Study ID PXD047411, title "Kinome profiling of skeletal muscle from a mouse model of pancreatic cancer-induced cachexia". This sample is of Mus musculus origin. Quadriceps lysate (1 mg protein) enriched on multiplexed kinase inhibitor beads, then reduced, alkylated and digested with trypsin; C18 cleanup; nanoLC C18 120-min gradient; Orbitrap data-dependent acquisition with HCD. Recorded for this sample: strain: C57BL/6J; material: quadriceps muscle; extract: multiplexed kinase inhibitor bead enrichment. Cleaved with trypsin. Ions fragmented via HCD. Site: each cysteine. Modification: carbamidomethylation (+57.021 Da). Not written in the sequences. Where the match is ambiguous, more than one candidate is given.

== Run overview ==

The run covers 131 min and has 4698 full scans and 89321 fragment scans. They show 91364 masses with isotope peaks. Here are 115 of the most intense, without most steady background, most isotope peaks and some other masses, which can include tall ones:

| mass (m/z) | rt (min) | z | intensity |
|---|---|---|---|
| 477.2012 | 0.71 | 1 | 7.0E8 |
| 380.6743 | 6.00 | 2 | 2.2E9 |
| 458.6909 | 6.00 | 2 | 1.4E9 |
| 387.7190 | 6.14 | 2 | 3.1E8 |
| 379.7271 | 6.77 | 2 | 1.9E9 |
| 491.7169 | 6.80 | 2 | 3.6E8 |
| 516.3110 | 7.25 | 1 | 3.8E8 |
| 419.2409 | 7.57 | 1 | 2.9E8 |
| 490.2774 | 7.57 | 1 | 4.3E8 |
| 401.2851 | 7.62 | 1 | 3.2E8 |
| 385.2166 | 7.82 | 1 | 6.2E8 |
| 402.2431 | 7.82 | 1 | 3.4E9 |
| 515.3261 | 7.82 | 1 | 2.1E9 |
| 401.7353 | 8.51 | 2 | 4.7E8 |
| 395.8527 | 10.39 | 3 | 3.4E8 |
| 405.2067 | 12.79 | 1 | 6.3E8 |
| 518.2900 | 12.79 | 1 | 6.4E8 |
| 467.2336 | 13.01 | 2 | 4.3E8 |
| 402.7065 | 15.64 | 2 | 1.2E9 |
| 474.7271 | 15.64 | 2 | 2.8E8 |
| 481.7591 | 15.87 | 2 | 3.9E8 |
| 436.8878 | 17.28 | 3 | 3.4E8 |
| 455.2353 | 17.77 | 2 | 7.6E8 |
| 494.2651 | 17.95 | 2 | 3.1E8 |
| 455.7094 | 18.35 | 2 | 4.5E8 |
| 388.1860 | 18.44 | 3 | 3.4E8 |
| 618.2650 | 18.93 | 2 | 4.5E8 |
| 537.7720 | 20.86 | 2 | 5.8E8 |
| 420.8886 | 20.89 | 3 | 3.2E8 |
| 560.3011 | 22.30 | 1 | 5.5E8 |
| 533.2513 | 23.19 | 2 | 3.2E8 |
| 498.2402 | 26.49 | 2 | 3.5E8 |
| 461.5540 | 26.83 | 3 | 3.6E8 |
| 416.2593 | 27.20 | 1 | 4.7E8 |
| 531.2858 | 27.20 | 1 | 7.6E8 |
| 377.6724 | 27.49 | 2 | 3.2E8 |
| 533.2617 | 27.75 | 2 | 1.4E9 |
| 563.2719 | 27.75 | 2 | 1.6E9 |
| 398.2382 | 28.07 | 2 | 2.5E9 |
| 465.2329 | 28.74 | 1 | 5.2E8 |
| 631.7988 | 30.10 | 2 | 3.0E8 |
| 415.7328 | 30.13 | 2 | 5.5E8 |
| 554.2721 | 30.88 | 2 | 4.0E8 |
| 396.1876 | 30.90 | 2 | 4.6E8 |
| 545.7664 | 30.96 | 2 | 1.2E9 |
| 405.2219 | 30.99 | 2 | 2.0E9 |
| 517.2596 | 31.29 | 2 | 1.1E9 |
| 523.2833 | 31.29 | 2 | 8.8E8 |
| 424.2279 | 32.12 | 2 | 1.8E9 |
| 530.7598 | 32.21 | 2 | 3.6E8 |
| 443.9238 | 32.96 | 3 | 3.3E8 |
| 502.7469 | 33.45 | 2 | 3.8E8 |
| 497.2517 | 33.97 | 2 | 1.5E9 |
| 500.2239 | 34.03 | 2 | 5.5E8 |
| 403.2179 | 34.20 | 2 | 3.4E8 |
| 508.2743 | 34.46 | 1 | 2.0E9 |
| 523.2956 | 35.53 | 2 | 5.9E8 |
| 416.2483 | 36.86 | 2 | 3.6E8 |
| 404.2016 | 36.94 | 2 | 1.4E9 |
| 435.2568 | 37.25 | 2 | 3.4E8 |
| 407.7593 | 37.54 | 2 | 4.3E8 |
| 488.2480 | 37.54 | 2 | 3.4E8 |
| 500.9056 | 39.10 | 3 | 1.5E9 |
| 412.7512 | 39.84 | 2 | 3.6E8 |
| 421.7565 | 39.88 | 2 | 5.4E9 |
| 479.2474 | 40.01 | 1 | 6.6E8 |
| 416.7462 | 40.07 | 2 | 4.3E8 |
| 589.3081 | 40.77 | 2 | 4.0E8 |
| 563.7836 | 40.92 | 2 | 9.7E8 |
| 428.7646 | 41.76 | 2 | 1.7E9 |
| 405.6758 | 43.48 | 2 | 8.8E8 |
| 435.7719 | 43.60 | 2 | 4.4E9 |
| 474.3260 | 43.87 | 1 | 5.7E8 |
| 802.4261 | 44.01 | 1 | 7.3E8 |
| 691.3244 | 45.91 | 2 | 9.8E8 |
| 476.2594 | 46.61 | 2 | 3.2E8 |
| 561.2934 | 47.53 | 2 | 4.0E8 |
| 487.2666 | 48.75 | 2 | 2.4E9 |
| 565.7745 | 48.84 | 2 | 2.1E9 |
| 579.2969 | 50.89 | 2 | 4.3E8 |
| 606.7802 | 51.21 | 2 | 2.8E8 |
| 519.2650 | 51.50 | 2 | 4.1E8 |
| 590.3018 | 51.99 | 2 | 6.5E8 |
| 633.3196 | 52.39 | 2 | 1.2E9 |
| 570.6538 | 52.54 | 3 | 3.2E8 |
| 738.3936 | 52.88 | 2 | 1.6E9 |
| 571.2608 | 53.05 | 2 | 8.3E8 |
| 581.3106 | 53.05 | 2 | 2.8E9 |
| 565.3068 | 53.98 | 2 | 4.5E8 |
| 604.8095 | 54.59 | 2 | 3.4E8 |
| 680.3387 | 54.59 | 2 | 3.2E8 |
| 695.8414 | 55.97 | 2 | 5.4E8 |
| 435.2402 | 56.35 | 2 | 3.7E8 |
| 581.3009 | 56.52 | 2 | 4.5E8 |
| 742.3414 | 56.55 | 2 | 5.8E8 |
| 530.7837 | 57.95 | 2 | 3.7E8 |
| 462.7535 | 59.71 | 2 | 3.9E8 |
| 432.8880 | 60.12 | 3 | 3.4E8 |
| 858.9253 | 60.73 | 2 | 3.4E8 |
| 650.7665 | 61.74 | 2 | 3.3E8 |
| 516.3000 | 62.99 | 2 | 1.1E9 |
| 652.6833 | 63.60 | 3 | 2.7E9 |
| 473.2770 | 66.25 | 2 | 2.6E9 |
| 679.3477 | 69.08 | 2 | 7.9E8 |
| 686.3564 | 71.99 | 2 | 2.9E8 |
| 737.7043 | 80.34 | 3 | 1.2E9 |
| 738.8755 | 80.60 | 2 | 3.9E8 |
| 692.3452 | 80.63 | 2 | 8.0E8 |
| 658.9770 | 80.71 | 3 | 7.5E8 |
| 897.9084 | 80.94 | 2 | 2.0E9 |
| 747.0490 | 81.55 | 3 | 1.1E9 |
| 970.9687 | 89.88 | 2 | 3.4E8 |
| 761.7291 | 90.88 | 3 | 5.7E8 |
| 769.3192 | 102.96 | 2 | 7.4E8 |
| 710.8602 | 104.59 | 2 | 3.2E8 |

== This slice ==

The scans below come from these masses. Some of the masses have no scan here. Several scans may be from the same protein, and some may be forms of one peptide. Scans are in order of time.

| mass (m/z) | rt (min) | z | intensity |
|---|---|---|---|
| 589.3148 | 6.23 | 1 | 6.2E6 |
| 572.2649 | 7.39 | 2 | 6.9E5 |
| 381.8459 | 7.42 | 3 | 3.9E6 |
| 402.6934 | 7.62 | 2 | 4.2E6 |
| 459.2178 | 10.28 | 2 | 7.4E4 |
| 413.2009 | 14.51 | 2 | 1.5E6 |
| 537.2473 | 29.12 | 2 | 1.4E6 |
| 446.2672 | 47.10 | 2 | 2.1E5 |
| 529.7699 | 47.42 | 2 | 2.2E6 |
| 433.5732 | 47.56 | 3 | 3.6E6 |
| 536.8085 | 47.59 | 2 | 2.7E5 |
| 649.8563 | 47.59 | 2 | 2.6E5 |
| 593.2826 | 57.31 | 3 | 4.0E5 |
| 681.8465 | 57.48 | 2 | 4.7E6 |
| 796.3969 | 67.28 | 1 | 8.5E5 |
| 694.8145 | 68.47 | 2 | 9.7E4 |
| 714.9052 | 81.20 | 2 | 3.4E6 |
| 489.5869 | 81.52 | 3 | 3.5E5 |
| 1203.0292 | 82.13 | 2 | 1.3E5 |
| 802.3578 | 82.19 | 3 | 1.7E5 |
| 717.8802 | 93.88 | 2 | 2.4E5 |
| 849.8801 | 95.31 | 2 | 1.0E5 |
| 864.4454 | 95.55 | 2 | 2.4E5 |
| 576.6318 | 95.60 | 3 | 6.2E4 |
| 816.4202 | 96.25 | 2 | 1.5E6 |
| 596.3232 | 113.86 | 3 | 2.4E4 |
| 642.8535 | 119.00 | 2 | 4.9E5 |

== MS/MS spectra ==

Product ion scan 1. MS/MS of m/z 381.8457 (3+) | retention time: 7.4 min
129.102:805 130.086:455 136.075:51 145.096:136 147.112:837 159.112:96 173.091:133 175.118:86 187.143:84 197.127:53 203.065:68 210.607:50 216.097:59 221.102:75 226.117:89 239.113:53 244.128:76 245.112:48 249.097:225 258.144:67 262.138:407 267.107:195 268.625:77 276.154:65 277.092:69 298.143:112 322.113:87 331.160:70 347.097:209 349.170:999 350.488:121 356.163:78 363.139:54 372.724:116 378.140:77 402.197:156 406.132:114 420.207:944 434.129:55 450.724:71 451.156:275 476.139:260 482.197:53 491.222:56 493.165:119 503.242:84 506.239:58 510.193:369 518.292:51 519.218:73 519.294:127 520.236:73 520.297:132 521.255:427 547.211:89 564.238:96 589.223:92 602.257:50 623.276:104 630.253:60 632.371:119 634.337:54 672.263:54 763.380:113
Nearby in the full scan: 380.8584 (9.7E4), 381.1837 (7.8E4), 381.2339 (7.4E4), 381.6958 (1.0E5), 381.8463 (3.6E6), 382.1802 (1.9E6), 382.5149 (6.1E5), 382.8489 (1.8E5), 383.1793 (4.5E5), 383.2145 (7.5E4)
Fragment annotation:
  147.112 y1 +K
  262.138 y2 +D
  349.170 y3 +S
  420.207 y4 +A
  210.607 y4(2+)
  521.255 y5 +T
  634.337 y6 +L
  763.380 y7 +E
  450.724 y8(2+) +H
  510.193 b4
  623.276 b5 +L
  129.102 y1-H2O
  130.086 y1-NH3
  244.128 y2-H2O
  245.112 y2-NH3
  331.160 y3-H2O
  402.197 y4-H2O
  503.242 y5-H2O
  506.239 y9-H2O(2+)
  363.139 b3-H2O
  493.165 b4-NH3
  216.097 a2
  482.197 a4
  145.096 int(TA-CO)
  173.091 int(TA)
  203.065 int(SD)
  239.113 int(EH-CO)
  249.097 int(EH-H2O)
  267.107 int(EH)
Sequences that fit:
1. NEHELTASDK | 99%

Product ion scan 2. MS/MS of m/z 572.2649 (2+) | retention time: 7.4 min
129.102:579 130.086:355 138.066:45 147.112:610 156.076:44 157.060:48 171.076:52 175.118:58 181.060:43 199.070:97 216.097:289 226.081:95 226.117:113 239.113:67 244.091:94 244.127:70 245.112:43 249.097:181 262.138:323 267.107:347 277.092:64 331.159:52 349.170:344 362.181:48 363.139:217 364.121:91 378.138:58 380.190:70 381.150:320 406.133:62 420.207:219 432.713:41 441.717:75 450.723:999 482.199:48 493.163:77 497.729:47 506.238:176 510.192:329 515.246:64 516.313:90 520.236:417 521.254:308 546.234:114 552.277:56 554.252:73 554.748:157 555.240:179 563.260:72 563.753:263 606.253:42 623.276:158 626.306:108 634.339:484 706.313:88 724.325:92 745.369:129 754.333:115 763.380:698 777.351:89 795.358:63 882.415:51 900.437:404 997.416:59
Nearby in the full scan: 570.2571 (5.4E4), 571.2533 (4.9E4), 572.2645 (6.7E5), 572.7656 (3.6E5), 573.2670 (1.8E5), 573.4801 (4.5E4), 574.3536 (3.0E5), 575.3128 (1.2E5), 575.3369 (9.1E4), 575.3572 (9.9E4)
The same neutral mass as scan 1, in a different charge state and at about the same time. Shared peaks include scan 1's y1, y2, y3, y4, y5, y6, y7 and y8(2+).
Fragment annotation:
  147.112 y1 +K
  262.138 y2 +D
  349.170 y3 +S
  420.207 y4 +A
  521.254 y5 +T
  634.339 y6 +L
  763.380 y7 +E
  900.437 y8 +H
  450.723 y8(2+)
  515.246 y9(2+) +E
  244.091 b2 +NE
  381.150 b3 +H
  510.192 b4 +E
  623.276 b5 +L
  724.325 b6 +T
  795.358 b7 +A
  997.416 b9 +SD
  129.102 y1-H2O
  130.086 y1-NH3
  244.127 y2-H2O
  245.112 y2-NH3
  331.159 y3-H2O
  745.369 y7-H2O
  441.717 y8-H2O(2+)
  506.238 y9-H2O(2+)
  226.081 b2-H2O
  363.139 b3-H2O
  364.121 b3-NH3
  493.163 b4-NH3
  606.253 b5-NH3
  706.313 b6-H2O
  777.351 b7-H2O
  216.097 a2
  482.199 a4
  563.260 precursor-H2O(2+)
  563.753 precursor-NH3(2+)
  239.113 int(EH-CO)
  249.097 int(EH-H2O)
  267.107 int(EH)
  362.181 int(HEL-H2O)
  380.190 int(HEL)
Sequences that fit:
1. NEHELTASDK | 99%

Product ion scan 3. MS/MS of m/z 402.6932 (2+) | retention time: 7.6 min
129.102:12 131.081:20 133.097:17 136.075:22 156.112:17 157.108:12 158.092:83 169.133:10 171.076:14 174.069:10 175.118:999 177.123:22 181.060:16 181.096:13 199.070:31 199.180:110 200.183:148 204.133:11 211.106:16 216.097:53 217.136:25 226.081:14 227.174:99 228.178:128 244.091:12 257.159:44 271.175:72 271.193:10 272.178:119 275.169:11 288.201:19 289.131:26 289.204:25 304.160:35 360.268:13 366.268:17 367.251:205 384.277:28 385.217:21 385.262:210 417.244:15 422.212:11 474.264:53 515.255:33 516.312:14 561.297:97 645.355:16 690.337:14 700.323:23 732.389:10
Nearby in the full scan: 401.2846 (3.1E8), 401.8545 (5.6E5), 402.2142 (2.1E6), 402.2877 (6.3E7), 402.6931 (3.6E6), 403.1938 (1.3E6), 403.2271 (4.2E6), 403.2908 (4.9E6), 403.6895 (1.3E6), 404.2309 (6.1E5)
Fragment annotation:
  175.118 y1 +R
  304.160 y2 +E
  417.244 y3 +I
  474.264 y4 +G
  561.297 y5 +S
  690.337 y6 +E
  244.091 b2 +NE
  157.108 y1-H2O
  158.092 y1-NH3
  226.081 b2-H2O
  216.097 a2
Sequences that fit:
1. NESGIER | 99%

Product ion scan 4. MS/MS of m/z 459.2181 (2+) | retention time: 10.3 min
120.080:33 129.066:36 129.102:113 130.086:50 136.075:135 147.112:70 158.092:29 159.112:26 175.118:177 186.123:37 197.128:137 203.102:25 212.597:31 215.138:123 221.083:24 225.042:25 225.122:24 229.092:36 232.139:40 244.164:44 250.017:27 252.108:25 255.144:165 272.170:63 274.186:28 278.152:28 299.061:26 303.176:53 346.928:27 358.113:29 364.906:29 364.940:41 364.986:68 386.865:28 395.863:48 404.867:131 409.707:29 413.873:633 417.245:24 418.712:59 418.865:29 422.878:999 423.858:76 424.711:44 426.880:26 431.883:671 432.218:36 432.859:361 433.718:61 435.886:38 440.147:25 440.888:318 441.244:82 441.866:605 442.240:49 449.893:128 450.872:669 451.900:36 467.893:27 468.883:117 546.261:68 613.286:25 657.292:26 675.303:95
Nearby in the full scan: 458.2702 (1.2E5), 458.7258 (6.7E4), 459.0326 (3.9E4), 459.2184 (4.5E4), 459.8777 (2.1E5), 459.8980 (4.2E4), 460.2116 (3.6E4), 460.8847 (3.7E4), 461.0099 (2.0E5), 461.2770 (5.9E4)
Fragment annotation:
  175.118 y1 +R
  232.139 y2 +G
  303.176 y3 +A
  432.218 y4 +E
  546.261 y5 +N
  675.303 y6 +E
  158.092 y1-NH3
  657.292 y6-H2O
  225.122 b2-H2O
  215.138 a2
Sequences that fit:
1. EIENEAGR | 90%

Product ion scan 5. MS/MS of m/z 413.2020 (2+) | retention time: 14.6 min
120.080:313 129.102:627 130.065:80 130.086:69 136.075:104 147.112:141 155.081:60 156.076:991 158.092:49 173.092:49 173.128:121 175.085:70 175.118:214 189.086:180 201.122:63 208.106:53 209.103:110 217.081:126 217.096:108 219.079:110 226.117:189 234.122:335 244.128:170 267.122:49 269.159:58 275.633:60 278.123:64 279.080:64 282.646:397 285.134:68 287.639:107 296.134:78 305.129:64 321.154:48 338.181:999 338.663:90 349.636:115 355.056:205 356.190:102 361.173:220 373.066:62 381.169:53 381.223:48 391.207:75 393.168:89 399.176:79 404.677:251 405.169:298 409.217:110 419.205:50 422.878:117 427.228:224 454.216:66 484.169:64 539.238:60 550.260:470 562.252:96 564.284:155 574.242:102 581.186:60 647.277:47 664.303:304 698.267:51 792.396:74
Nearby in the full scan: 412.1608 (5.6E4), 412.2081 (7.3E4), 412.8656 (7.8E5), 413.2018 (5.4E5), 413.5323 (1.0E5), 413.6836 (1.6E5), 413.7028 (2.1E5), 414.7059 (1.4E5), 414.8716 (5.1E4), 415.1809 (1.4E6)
Fragment annotation:
  156.076 y1 +H
  269.159 y2 +I
  356.190 y3 +S
  427.228 y4 +A
  564.284 y5 +H
  282.646 y5(2+)
  399.176 b3 +NFH
  338.181 y3-H2O
  409.217 y4-H2O
  381.169 b3-H2O
  539.238 b5-H2O
  234.122 a2
  278.123 int(HAS-H2O)
  296.134 int(HAS)
  120.080 imm F
Sequences that fit:
1. NFHASIH | 98%

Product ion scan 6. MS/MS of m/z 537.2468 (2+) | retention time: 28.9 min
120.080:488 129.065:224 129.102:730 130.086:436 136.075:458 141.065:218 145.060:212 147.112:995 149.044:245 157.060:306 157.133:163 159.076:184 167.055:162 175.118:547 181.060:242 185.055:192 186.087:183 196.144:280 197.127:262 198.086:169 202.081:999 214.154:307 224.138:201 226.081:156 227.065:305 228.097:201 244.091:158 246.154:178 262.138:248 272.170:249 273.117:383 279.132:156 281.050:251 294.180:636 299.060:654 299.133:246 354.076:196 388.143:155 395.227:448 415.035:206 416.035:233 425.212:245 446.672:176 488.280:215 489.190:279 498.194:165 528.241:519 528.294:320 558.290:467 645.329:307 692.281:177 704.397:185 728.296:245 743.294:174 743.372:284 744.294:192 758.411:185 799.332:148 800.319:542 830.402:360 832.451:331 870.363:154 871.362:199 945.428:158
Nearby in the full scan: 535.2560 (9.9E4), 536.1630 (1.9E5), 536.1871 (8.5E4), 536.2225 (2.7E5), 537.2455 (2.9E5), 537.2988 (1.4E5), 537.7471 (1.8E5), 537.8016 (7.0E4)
Fragment annotation:
  147.112 y1 +K
  294.180 y2 +F
  395.227 y3 +T
  558.290 y4 +Y
  743.372 y6 +GQ
  830.402 y7 +S
  945.428 y8 +D
  244.091 b2 +QD
  388.143 b4 +SG
  129.102 y1-H2O
  130.086 y1-NH3
  226.081 b2-H2O
  227.065 b2-NH3
  498.194 b5-H2O
  528.241 precursor-H2O(2+)
  273.117 int(SGQ)
  120.080 imm F
  136.075 imm Y
Sequences that fit:
1. QDSGQYTFK | 99%

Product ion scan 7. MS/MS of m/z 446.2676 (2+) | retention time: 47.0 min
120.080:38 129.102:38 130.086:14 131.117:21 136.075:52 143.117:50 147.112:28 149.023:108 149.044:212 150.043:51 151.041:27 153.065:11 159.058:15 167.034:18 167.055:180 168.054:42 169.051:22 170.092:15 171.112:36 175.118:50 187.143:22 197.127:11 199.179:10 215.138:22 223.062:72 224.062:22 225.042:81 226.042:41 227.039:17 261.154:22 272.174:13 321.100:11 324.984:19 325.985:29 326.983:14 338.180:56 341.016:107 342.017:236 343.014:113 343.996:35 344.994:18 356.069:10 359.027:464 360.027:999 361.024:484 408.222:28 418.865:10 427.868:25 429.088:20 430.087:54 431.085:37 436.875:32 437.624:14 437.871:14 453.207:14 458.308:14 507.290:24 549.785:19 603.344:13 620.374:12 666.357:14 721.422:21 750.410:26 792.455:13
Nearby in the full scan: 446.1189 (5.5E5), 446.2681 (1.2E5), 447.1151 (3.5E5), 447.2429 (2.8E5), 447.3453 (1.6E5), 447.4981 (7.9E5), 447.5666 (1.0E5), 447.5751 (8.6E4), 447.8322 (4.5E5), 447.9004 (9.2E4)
Fragment annotation:
  147.112 y1 +K
  261.154 y2 +N
  408.222 y3 +F
  507.290 y4 +V
  620.374 y5 +L
  721.422 y6 +T
  792.455 y7 +A
  171.112 b2 +VA
  129.102 y1-H2O
  130.086 y1-NH3
  603.344 y5-NH3
  143.117 a2
  120.080 imm F
Sequences that fit:
1. VATLVFNK | 90%

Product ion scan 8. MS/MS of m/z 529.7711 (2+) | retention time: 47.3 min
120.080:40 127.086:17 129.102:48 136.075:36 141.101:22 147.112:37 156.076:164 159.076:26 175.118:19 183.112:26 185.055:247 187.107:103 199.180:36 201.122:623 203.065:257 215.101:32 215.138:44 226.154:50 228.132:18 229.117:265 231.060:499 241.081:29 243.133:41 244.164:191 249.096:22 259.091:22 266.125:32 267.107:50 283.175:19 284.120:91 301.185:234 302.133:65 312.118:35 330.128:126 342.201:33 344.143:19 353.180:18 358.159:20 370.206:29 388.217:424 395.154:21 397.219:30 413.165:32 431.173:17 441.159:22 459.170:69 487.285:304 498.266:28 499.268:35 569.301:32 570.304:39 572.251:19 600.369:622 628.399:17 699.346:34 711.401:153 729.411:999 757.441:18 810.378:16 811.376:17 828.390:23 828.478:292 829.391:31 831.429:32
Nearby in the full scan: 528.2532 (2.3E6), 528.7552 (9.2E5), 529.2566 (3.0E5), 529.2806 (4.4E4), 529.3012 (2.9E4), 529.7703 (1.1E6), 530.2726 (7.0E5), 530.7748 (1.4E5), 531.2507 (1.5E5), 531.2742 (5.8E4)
Fragment annotation:
  147.112 y1 +K
  244.164 y2 +P
  301.185 y3 +G
  388.217 y4 +S
  487.285 y5 +V
  600.369 y6 +L
  729.411 y7 +E
  828.478 y8 +V
  231.060 b2 +DD
  330.128 b3 +V
  459.170 b4 +E
  572.251 b5 +L
  129.102 y1-H2O
  226.154 y2-H2O
  283.175 y3-H2O
  370.206 y4-H2O
  711.401 y7-H2O
  312.118 b3-H2O
  441.159 b4-H2O
  203.065 a2
  302.133 a3
  431.173 a4
  187.107 int(VS)
  201.122 int(VE-CO)
  215.101 int(DV)
  215.138 int(EL-CO)
  229.117 int(VE)
  243.133 int(EL)
  342.201 int(VEL)
  344.143 int(DVE)
Sequences that fit:
1. DDVELVSGPK | 99%

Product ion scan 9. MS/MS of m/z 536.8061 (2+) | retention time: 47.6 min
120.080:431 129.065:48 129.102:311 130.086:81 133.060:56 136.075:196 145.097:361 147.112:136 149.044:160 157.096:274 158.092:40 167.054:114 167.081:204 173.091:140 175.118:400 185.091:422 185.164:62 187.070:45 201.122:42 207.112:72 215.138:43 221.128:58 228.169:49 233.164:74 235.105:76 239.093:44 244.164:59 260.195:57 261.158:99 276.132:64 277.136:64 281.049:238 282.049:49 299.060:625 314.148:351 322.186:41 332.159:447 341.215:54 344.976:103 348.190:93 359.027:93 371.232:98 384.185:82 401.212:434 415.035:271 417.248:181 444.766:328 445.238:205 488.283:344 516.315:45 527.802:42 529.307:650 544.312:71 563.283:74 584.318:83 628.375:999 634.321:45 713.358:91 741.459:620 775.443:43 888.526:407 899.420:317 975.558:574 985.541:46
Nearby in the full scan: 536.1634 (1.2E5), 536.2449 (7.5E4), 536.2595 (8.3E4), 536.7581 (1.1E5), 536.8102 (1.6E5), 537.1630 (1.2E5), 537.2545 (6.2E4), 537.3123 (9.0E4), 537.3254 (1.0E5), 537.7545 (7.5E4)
Fragment annotation:
  175.118 y1 +R
  401.212 y3 +PE
  529.307 y4 +K
  628.375 y5 +V
  741.459 y6 +L
  371.232 y6(2+)
  888.526 y7 +F
  444.766 y7(2+)
  975.558 y8 +S
  488.283 y8(2+)
  185.091 b2 +PS
  332.159 b3 +F
  445.238 b4 +L
  544.312 b5 +V
  158.092 y1-NH3
  384.185 y3-NH3
  167.081 b2-H2O
  314.148 b3-H2O
  157.096 a2
  417.248 a4
  516.315 a5
  527.802 precursor-H2O(2+)
  207.112 int(SF-CO)
  228.169 int(VK)
  233.164 int(FL-CO)
  235.105 int(SF)
  261.158 int(FL)
  348.190 int(SFL)
  120.080 imm F
Sequences that fit:
1. PSFLVKPER | 99%

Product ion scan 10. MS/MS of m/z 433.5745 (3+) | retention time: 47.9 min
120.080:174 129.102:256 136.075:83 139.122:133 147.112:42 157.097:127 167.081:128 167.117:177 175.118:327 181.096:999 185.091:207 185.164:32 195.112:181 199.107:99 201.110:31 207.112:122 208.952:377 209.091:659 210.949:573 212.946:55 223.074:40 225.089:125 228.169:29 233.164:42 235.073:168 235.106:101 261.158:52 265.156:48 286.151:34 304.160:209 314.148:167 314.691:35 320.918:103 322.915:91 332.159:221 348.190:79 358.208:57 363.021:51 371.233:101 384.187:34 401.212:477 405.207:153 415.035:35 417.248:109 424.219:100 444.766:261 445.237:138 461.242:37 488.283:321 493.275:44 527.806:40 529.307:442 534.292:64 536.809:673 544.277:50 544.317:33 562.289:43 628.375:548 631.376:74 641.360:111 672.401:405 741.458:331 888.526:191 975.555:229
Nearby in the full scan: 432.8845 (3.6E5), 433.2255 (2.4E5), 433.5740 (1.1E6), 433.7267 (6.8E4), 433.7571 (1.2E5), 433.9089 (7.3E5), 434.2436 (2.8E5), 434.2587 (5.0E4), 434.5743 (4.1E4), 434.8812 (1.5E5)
Relative to scan 9, the neutral mass is about 226.10 Da heavier. The two peak together, so the shorter may have broken off the longer in the ion source. Recurring here: scan 9's y4, y5, y6, y6(2+), y7, y7(2+), y8 and y8(2+).
Fragment annotation:
  175.118 y1 +R
  304.160 y2 +E
  401.212 y3 +P
  201.110 y3(2+)
  529.307 y4 +K
  265.156 y4(2+)
  628.375 y5 +V
  314.691 y5(2+)
  741.458 y6 +L
  371.233 y6(2+)
  888.526 y7 +F
  444.766 y7(2+)
  975.555 y8 +S
  488.283 y8(2+)
  536.809 y9(2+) +P
  358.208 y9(3+)
  286.151 y2-H2O
  384.187 y3-NH3
  527.806 y9-H2O(2+)
  209.091 b2-H2O
  199.107 a2
  157.097 int(PS-CO)
  167.081 int(PS-H2O)
  167.117 int(PP-CO)
  185.091 int(PS)
  195.112 int(PP)
  207.112 int(SF-CO)
  228.169 int(VK)
  233.164 int(FL-CO)
  235.106 int(SF)
  261.158 int(FL)
  314.148 int(PSF-H2O)
  332.159 int(PSF)
  348.190 int(SFL)
  641.360 int(PPSFLV)
  672.401 int(PSFLVK)
  120.080 imm F
Sequences that fit:
1. EPPSFLVKPER | 99%

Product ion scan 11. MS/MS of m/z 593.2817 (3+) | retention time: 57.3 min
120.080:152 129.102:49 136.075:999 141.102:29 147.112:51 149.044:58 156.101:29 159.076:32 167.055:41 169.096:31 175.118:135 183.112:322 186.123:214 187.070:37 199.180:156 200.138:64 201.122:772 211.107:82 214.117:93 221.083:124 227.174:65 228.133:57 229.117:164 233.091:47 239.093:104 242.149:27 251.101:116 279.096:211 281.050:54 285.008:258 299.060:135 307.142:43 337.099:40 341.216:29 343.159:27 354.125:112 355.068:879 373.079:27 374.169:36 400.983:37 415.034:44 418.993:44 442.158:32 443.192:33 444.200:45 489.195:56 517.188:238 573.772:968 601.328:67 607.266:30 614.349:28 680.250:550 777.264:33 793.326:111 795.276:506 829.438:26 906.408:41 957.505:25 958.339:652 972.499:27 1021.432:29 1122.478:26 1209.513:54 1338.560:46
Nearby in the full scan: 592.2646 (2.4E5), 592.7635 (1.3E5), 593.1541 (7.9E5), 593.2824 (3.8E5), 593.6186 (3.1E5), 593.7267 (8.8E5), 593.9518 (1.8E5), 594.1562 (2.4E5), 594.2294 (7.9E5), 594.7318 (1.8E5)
Fragment annotation:
  147.112 y1 +K
  307.142 y2 +C
  444.200 y3 +H
  607.266 y4 +Y
  793.326 y6 +GE
  906.408 y7 +I
  1021.432 y8 +D
  1122.478 y9 +T
  1209.513 y10 +S
  1338.560 y11 +E
  227.174 b2 +IL
  341.216 b3 +N
  129.102 y1-H2O
  199.180 a2
  136.075 imm Y
Sequences that fit:
1. ILNVESTDIGEYHCK | 99%

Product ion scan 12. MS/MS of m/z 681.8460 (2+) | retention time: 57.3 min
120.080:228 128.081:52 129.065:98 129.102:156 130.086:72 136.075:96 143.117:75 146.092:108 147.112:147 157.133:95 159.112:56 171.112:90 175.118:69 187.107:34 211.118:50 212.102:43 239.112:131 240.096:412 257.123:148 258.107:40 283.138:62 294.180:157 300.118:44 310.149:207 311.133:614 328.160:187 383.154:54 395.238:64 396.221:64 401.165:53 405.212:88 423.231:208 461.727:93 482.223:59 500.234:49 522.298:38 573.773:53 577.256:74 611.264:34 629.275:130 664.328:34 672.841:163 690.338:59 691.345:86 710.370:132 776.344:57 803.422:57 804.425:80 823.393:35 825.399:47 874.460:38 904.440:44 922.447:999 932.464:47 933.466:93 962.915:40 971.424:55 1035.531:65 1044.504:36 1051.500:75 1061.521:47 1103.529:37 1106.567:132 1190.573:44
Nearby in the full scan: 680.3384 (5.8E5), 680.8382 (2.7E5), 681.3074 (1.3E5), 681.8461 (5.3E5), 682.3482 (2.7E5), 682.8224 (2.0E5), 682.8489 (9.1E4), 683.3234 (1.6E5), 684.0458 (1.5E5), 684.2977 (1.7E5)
Fragment annotation:
  147.112 y1 +K
  294.180 y2 +F
  710.370 y6
  825.399 y7 +D
  922.447 y8 +P
  461.727 y8(2+)
  1035.531 y9 +I
  1106.567 y10 +A
  257.123 b2 +QQ
  328.160 b3 +A
  129.102 y1-H2O
  130.086 y1-NH3
  405.212 y3-H2O
  904.440 y8-H2O
  239.112 b2-H2O
  240.096 b2-NH3
  310.149 b3-H2O
  311.133 b3-NH3
  823.393 b8-H2O
  1051.500 b10-H2O
  672.841 precursor-H2O(2+)
  300.118 int(PDS)
  401.165 int(PDST)
  500.234 int(PDSTV)
  629.275 int(PDSTVE)
  120.080 imm F
Sequences that fit:
1. QQAIPDSTVEFK | 99%
Apparently also in the isolation window: VAEQELLDASER/2 at m/z 680.34, with b2 171.112, y1 175.118, y5 577.256, y6 690.338, y7 803.422, y8 932.464

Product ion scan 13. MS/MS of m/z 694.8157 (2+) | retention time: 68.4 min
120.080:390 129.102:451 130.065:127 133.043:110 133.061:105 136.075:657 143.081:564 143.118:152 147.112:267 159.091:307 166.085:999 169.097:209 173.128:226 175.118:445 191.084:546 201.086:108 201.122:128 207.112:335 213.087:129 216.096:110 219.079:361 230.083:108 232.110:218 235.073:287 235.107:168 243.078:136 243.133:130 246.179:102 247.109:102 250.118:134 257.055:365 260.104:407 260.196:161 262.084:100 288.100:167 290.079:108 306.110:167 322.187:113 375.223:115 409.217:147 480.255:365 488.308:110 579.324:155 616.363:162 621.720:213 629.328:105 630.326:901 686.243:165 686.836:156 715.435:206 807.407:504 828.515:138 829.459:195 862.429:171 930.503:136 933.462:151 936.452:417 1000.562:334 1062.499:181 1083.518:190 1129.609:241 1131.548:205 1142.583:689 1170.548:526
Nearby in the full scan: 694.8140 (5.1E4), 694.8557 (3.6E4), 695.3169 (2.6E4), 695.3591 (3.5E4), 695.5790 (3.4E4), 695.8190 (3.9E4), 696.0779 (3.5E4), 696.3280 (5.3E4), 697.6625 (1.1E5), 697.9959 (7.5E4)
Fragment annotation:
  175.118 y1 +R
  322.187 y2 +F
  409.217 y3 +S
  480.255 y4 +A
  579.324 y5 +V
  807.407 y7 +NN
  936.452 y8 +E
  1083.518 y9 +F
  1170.548 y10 +S
  219.079 b2 +SM
  306.110 b3 +S
  288.100 b3-H2O
  191.084 a2
  120.080 imm F
Sequences that fit:
1. SMSFENNVASFR | 99%

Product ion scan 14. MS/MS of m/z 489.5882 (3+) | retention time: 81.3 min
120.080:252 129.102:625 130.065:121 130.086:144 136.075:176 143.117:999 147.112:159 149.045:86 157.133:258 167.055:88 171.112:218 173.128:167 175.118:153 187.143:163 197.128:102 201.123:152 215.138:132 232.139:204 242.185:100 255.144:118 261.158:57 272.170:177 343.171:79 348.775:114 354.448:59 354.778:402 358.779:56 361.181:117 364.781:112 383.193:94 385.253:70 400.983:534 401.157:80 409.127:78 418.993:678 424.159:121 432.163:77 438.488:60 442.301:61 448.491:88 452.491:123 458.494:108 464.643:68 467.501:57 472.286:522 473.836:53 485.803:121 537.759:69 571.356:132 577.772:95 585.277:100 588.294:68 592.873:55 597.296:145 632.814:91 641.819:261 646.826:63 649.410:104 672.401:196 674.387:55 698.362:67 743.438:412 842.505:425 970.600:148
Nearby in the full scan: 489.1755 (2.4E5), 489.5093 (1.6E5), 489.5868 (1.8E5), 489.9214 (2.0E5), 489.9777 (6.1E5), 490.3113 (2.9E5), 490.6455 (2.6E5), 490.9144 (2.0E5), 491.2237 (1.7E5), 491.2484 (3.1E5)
Fragment annotation:
  147.112 y1 +K
  197.128 y3(2+) +FV
  674.387 y6 +PPS
  585.277 y10(2+)
  641.819 y11(2+) +L
  698.362 y12(2+) +L
  129.102 y1-H2O
  130.086 y1-NH3
  632.814 y11-H2O(2+)
  157.133 a2
  120.080 imm F
Sequences that fit:
1. ALLTVQEPPSFVK with a calcium ion in place of two protons (+37.947 Da); the site is not settled | 40%
2. anything else | 60%

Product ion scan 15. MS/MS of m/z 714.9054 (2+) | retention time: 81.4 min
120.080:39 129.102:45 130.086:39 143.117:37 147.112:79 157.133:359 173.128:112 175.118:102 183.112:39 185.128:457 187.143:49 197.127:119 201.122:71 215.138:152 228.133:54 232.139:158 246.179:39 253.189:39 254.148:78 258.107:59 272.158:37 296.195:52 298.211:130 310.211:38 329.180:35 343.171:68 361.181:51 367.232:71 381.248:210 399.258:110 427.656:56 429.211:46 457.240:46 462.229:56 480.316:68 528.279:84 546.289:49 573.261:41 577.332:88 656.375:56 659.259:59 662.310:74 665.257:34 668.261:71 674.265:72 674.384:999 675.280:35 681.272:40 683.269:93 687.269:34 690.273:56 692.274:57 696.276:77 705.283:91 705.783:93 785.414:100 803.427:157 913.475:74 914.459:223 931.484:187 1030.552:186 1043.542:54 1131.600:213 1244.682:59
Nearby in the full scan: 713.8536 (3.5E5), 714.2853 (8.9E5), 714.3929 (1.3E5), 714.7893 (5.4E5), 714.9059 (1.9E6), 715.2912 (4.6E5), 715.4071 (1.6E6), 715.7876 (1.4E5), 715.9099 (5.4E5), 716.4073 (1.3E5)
Fragment annotation:
  147.112 y1 +K
  246.179 y2 +V
  577.332 y5 +PSF
  674.384 y6 +P
  803.427 y7 +E
  931.484 y8 +Q
  1030.552 y9 +V
  1131.600 y10 +T
  1244.682 y11 +L
  185.128 b2 +AL
  298.211 b3 +L
  399.258 b4 +T
  129.102 y1-H2O
  130.086 y1-NH3
  656.375 y6-H2O
  329.180 y6-NH3(2+)
  785.414 y7-H2O
  913.475 y8-H2O
  914.459 y8-NH3
  457.240 y8-H2O(2+)
  381.248 b4-H2O
  480.316 b5-H2O
  157.133 a2
  173.128 int(TV-CO)
  183.112 int(TV-H2O)
  187.143 int(LT-CO)
  197.127 int(LT-H2O)
  201.122 int(TV)
  215.138 int(LT)
  228.133 int(VQ)
  258.107 int(QE)
  429.211 int(PPSF)
  528.279 int(PPSFV)
  120.080 imm F
Sequences that fit:
1. ALLTVQEPPSFVK | 99%

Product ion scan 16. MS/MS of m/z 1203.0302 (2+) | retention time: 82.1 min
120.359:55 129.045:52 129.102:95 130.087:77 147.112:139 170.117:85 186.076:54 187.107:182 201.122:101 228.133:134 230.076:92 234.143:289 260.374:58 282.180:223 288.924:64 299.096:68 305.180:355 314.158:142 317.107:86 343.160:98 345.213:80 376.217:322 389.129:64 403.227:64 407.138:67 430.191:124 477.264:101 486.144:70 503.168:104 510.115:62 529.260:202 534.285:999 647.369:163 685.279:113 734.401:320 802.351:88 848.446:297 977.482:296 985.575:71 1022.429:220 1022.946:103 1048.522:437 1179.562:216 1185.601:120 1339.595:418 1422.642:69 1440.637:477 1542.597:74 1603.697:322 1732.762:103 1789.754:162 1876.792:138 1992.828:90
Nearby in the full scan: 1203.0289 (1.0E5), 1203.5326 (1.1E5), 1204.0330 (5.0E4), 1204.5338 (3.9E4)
Fragment annotation:
  147.112 y1 +K
  234.143 y2 +S
  305.180 y3 +A
  376.217 y4 +A
  477.264 y5 +T
  534.285 y6 +G
  647.369 y7 +I
  734.401 y8 +S
  848.446 y9 +N
  977.482 y10 +E
  1048.522 y11 +A
  1179.562 y12 +M
  1339.595 y13 +C
  1440.637 y14 +T
  1603.697 y15 +Y
  1789.754 y17 +GE
  1876.792 y18 +S
  187.107 b2 +VS
  529.260 b5 +IND
  802.351 b8 +SGE
  129.102 y1-H2O
  130.087 y1-NH3
  1422.642 y14-H2O
  282.180 b3-H2O
  201.122 int(SI)
  228.133 int(IN)
  230.076 int(ND)
  299.096 int(NDS-H2O)
  317.107 int(NDS)
  343.160 int(IND)
  389.129 int(DSGE)
  430.191 int(SIND)
Sequences that fit:
1. VSINDSGEYTCMAENSIGTAASK | 99%

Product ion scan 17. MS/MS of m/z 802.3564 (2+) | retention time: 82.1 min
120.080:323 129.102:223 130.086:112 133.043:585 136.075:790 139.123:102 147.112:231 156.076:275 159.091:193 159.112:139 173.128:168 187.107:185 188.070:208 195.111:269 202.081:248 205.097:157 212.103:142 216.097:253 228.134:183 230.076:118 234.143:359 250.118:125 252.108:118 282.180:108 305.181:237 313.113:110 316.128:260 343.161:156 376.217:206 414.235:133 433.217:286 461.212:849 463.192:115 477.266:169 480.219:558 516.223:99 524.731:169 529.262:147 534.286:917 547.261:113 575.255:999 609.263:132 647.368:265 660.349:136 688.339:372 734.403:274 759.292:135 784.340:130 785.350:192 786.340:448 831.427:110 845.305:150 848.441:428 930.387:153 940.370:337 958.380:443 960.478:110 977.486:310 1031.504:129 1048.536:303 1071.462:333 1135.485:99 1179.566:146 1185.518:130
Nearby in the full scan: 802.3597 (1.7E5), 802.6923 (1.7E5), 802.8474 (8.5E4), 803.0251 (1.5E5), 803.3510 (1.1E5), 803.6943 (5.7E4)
Compared with scan 16, this peptide measures about 801.35 Da lighter. The peaks in common include scan 16's y5, y6, y7, y8, y9, y10, y11 and y12.
Fragment annotation:
  147.112 y1 +K
  234.143 y2 +S
  305.181 y3 +A
  376.217 y4 +A
  477.266 y5 +T
  534.286 y6 +G
  647.368 y7 +I
  734.403 y8 +S
  848.441 y9 +N
  977.486 y10 +E
  1048.536 y11 +A
  1179.566 y12 +M
  129.102 y1-H2O
  130.086 y1-NH3
  831.427 y9-NH3
  1031.504 y11-NH3
  133.043 imm C(cam)
  136.075 imm Y
Sequences that fit:
1. YTCMAENSIGTAASK | 99%

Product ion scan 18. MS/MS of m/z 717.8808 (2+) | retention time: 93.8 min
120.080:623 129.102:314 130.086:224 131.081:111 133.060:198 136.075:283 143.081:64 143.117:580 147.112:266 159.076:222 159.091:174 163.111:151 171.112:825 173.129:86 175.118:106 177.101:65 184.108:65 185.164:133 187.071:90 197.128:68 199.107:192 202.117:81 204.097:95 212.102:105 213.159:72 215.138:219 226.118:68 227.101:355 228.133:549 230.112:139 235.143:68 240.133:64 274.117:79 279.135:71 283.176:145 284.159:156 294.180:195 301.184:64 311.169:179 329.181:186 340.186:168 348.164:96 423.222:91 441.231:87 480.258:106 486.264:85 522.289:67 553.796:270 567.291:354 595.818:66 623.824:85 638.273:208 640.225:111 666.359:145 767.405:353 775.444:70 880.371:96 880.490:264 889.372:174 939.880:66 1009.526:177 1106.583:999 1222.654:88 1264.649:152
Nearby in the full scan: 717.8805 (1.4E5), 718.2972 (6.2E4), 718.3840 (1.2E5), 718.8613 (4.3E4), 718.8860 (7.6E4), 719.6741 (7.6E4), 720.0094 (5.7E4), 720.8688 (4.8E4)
Fragment annotation:
  147.112 y1 +K
  294.180 y2 +F
  480.258 y3 +W
  567.291 y4 +S
  666.359 y5 +V
  767.405 y6 +T
  880.490 y7 +I
  1009.526 y8 +E
  1106.583 y9 +P
  553.796 y9(2+)
  1264.649 y11 +GT
  171.112 b2 +VA
  228.133 b3 +G
  329.181 b4 +T
  129.102 y1-H2O
  130.086 y1-NH3
  623.824 y11-H2O(2+)
  311.169 b4-H2O
  143.117 a2
  301.184 a4
  131.081 int(GT-CO)
  159.076 int(GT)
  197.128 int(IT-H2O)
  199.107 int(TP)
  212.102 int(AGT-H2O)
  215.138 int(IT)
  227.101 int(PE)
  230.112 int(AGT)
  274.117 int(SW)
  340.186 int(PEI)
  441.231 int(TPEI)
  120.080 imm F
  159.091 imm W
Sequences that fit:
1. VAGTPEITVSWFK | 99%

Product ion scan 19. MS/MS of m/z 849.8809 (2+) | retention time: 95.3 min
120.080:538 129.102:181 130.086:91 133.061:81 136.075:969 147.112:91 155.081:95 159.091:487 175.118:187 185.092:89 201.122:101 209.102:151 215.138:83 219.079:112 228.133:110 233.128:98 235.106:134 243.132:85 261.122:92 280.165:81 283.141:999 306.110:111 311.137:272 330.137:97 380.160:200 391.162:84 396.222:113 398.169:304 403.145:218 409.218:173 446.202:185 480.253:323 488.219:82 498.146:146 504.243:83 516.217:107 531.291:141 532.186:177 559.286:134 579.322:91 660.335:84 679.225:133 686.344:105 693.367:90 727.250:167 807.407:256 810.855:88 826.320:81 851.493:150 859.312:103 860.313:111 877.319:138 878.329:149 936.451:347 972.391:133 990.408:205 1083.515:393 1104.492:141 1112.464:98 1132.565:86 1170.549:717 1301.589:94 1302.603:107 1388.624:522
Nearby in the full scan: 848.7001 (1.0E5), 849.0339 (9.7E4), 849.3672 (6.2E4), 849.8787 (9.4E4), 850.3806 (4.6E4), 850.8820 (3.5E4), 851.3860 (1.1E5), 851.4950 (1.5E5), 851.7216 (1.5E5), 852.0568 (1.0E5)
Compared with scan 13, the neutral mass is about 310.13 Da heavier. Recurring here: scan 13's y1, y3, y4, y5, y7, y8, y9 and y10.
Fragment annotation:
  175.118 y1 +R
  409.218 y3 +SF
  480.253 y4 +A
  579.322 y5 +V
  693.367 y6 +N
  807.407 y7 +N
  936.451 y8 +E
  1083.515 y9 +F
  1170.549 y10 +S
  1301.589 y11 +M
  1388.624 y12 +S
  311.137 b2 +YF
  398.169 b3 +S
  380.160 b3-H2O
  283.141 a2
  219.079 int(SM)
  235.106 int(FS)
  306.110 int(SMS)
  391.162 int(FEN)
  120.080 imm F
  136.075 imm Y
  1302.603 y11 13C
Sequences that fit:
1. YFSMSFENNVASFR | 99%

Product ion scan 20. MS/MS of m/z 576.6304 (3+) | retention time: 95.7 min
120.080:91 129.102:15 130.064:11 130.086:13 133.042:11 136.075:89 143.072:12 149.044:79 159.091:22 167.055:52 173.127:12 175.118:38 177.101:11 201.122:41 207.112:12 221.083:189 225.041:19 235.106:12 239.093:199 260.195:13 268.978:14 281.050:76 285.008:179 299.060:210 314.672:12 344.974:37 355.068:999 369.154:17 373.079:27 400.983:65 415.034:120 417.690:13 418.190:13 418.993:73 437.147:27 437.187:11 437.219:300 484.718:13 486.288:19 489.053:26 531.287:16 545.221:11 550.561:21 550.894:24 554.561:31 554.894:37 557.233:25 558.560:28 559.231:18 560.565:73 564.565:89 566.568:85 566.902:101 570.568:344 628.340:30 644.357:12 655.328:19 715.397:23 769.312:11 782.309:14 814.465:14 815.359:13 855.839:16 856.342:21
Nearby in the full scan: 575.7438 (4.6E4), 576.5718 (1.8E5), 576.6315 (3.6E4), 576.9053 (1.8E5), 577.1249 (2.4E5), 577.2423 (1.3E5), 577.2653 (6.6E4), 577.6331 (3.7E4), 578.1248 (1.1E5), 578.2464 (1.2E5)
Fragment annotation:
  260.195 y2 +LK
  486.288 y4 +PE
  644.357 y6 +GT
  715.397 y7 +A
  814.465 y8 +V
  655.328 b6
  815.359 b7 +C
  129.102 y1-H2O
  130.086 y1-NH3
  133.042 imm C(cam)
Sequences that fit:
1. DPVTLECVVAGTPELK | 90%

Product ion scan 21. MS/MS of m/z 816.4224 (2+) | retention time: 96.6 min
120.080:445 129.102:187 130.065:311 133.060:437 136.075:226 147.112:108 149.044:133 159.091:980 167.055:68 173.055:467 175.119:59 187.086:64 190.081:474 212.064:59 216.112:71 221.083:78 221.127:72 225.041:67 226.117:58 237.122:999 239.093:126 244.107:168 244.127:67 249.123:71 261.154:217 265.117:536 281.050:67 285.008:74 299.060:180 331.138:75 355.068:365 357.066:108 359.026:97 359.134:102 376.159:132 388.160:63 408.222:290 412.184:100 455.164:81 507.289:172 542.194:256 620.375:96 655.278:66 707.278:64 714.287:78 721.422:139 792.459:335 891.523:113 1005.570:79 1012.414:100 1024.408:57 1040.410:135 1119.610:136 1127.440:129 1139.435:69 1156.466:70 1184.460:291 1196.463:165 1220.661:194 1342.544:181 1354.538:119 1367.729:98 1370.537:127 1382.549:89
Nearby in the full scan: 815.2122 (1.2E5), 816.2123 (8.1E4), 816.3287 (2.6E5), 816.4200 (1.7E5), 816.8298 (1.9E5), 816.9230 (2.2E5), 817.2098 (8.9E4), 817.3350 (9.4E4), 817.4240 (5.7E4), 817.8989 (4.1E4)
Relative to scan 7, the neutral mass is about 740.31 Da heavier. Recurring here: scan 7's y1, y2, y3, y4, y5, y6 and y7.
Fragment annotation:
  147.112 y1 +K
  261.154 y2 +N
  408.222 y3 +F
  507.289 y4 +V
  620.375 y5 +L
  721.422 y6 +T
  792.459 y7 +A
  891.523 y8 +V
  1005.570 y9 +N
  1119.610 y10 +N
  1220.661 y11 +T
  1367.729 y12 +F
  265.117 b2 +TY
  412.184 b3 +F
  129.102 y1-H2O
  244.127 y2-NH3
  237.122 a2
  120.080 imm F
  136.075 imm Y
Sequences that fit:
1. TYFTNNVATLVFNK | 99%

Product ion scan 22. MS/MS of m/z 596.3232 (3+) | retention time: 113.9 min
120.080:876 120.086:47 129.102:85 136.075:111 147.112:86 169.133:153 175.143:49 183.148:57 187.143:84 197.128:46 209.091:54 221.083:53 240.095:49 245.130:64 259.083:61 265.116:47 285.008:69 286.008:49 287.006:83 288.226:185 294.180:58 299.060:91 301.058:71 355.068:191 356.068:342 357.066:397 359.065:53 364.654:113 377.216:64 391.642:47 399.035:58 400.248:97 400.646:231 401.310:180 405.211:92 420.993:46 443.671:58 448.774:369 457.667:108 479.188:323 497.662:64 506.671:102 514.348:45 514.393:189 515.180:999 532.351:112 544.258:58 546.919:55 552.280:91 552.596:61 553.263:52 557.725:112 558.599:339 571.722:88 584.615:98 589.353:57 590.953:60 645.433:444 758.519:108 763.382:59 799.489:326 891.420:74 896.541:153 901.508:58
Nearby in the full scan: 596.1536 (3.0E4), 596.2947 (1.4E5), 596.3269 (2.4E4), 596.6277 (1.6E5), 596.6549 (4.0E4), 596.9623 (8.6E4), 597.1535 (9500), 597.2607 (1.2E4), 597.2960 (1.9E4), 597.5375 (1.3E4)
Fragment annotation:
  147.112 y1 +K
  589.353 y5
  799.489 y7 +PI
  400.248 y7(2+)
  896.541 y8 +P
  448.774 y8(2+)
  891.420 b8
  129.102 y1-H2O
  209.091 b2-H2O
  405.211 b4-H2O
  552.280 b5-H2O
  294.180 int(PPV)
  120.080 imm F
Sequences that fit:
1. EPPVFSSFPPIVETLK | 90%

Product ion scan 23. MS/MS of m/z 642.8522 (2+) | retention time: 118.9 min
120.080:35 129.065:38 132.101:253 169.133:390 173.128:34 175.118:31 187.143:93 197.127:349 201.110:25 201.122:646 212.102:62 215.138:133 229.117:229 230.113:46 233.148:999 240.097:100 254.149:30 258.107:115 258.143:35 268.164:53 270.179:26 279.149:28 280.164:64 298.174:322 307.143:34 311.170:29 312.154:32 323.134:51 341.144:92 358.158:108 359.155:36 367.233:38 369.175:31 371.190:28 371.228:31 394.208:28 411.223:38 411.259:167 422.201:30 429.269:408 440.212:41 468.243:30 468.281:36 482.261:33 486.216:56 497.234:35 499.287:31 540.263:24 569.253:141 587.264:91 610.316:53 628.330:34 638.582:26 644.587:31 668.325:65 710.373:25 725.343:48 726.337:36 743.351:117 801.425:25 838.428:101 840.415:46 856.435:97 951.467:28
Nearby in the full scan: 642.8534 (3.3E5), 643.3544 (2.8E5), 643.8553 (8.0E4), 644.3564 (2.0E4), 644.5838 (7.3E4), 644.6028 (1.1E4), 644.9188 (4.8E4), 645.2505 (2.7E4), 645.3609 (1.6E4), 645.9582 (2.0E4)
Fragment annotation:
  132.101 y1 +L
  233.148 y2 +T
  429.269 y4 +PV
  229.117 b2 +DI
  358.158 b3 +E
  486.216 b4 +Q
  587.264 b5 +T
  743.351 b7 +VG
  856.435 b8 +L
  215.138 y2-H2O
  411.259 y4-H2O
  569.253 b5-H2O
  668.325 b6-H2O
  725.343 b7-H2O
  838.428 b8-H2O
  201.122 a2
  169.133 int(PV-CO)
  197.127 int(PV)
  212.102 int(QT-H2O)
  230.113 int(QT)
  240.097 int(EQ-H2O)
  258.107 int(EQ)
  258.143 int(TVG)
  268.164 int(GLP)
  270.179 int(VGL)
  280.164 int(PVT-H2O)
  298.174 int(PVT)
  341.144 int(EQT-H2O)
  359.155 int(EQT)
  367.233 int(VGLP)
  371.190 int(IEQ)
  371.228 int(TVGL)
Sequences that fit:
1. DIEQTVGLPVTL | 99%

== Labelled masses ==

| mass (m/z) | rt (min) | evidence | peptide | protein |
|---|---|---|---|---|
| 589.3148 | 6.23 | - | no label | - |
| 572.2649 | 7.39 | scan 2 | NEHELTASDK | Ttn |
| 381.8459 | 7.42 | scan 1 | NEHELTASDK | Ttn |
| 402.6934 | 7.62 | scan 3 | NESGIER | Ttn |
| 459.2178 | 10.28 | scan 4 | EIENEAGR | Ttn |
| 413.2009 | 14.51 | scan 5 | NFHASIH | Ttn |
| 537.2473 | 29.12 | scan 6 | QDSGQYTFK | Ttn |
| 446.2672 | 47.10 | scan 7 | VATLVFNK | Ttn |
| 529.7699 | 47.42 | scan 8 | DDVELVSGPK | Ttn |
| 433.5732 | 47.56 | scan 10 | EPPSFLVKPER | Ttn |
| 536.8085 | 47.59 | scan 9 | PSFLVKPER | Ttn |
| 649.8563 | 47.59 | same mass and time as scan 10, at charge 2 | EPPSFLVKPER | Ttn |
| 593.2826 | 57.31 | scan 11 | ILNVESTDIGEYHCK | Ttn |
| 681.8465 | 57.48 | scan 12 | QQAIPDSTVEFK | Ttn |
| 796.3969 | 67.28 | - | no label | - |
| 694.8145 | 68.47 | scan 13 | SMSFENNVASFR | Ttn |
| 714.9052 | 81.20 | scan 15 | ALLTVQEPPSFVK | Ttn |
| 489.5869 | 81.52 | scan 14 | ALLTVQEPPSFVK and a calcium ion in place of two protons (+37.947 Da), position not fixed by the fragments (only a guess) | Ttn, if the peptide is right |
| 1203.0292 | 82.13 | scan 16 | VSINDSGEYTCMAENSIGTAASK | Ttn |
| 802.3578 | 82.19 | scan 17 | YTCMAENSIGTAASK | Ttn |
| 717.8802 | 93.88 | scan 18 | VAGTPEITVSWFK | Ttn |
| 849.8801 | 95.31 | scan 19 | YFSMSFENNVASFR | Ttn |
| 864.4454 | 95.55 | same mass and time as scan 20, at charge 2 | DPVTLECVVAGTPELK | Ttn |
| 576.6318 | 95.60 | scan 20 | DPVTLECVVAGTPELK | Ttn |
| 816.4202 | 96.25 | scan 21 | TYFTNNVATLVFNK | Ttn |
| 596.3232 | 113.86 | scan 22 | EPPVFSSFPPIVETLK | Ttn |
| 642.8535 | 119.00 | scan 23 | DIEQTVGLPVTL | Ttn |

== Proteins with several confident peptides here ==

- Scans 1, 2, 3, 4, 5, 6, 7, 8, 9, 10, 11, 12, 13, 15, 16, 17, 18, 19, 20, 21, 22 and 23: 21 peptides of Titin (Ttn, A2ASS6). These scans cover residues 6012-6018, 6044-6059, 6074-6087, 6094-6102, 6216-6238, 6254-6263, 6348-6357, 6403-6418, 6457-6478, 6773-6785, 6947-6954, 6990-7002, 7015-7051 and 7071-7082 of its 35213 residues. Scan 14 may belong here too.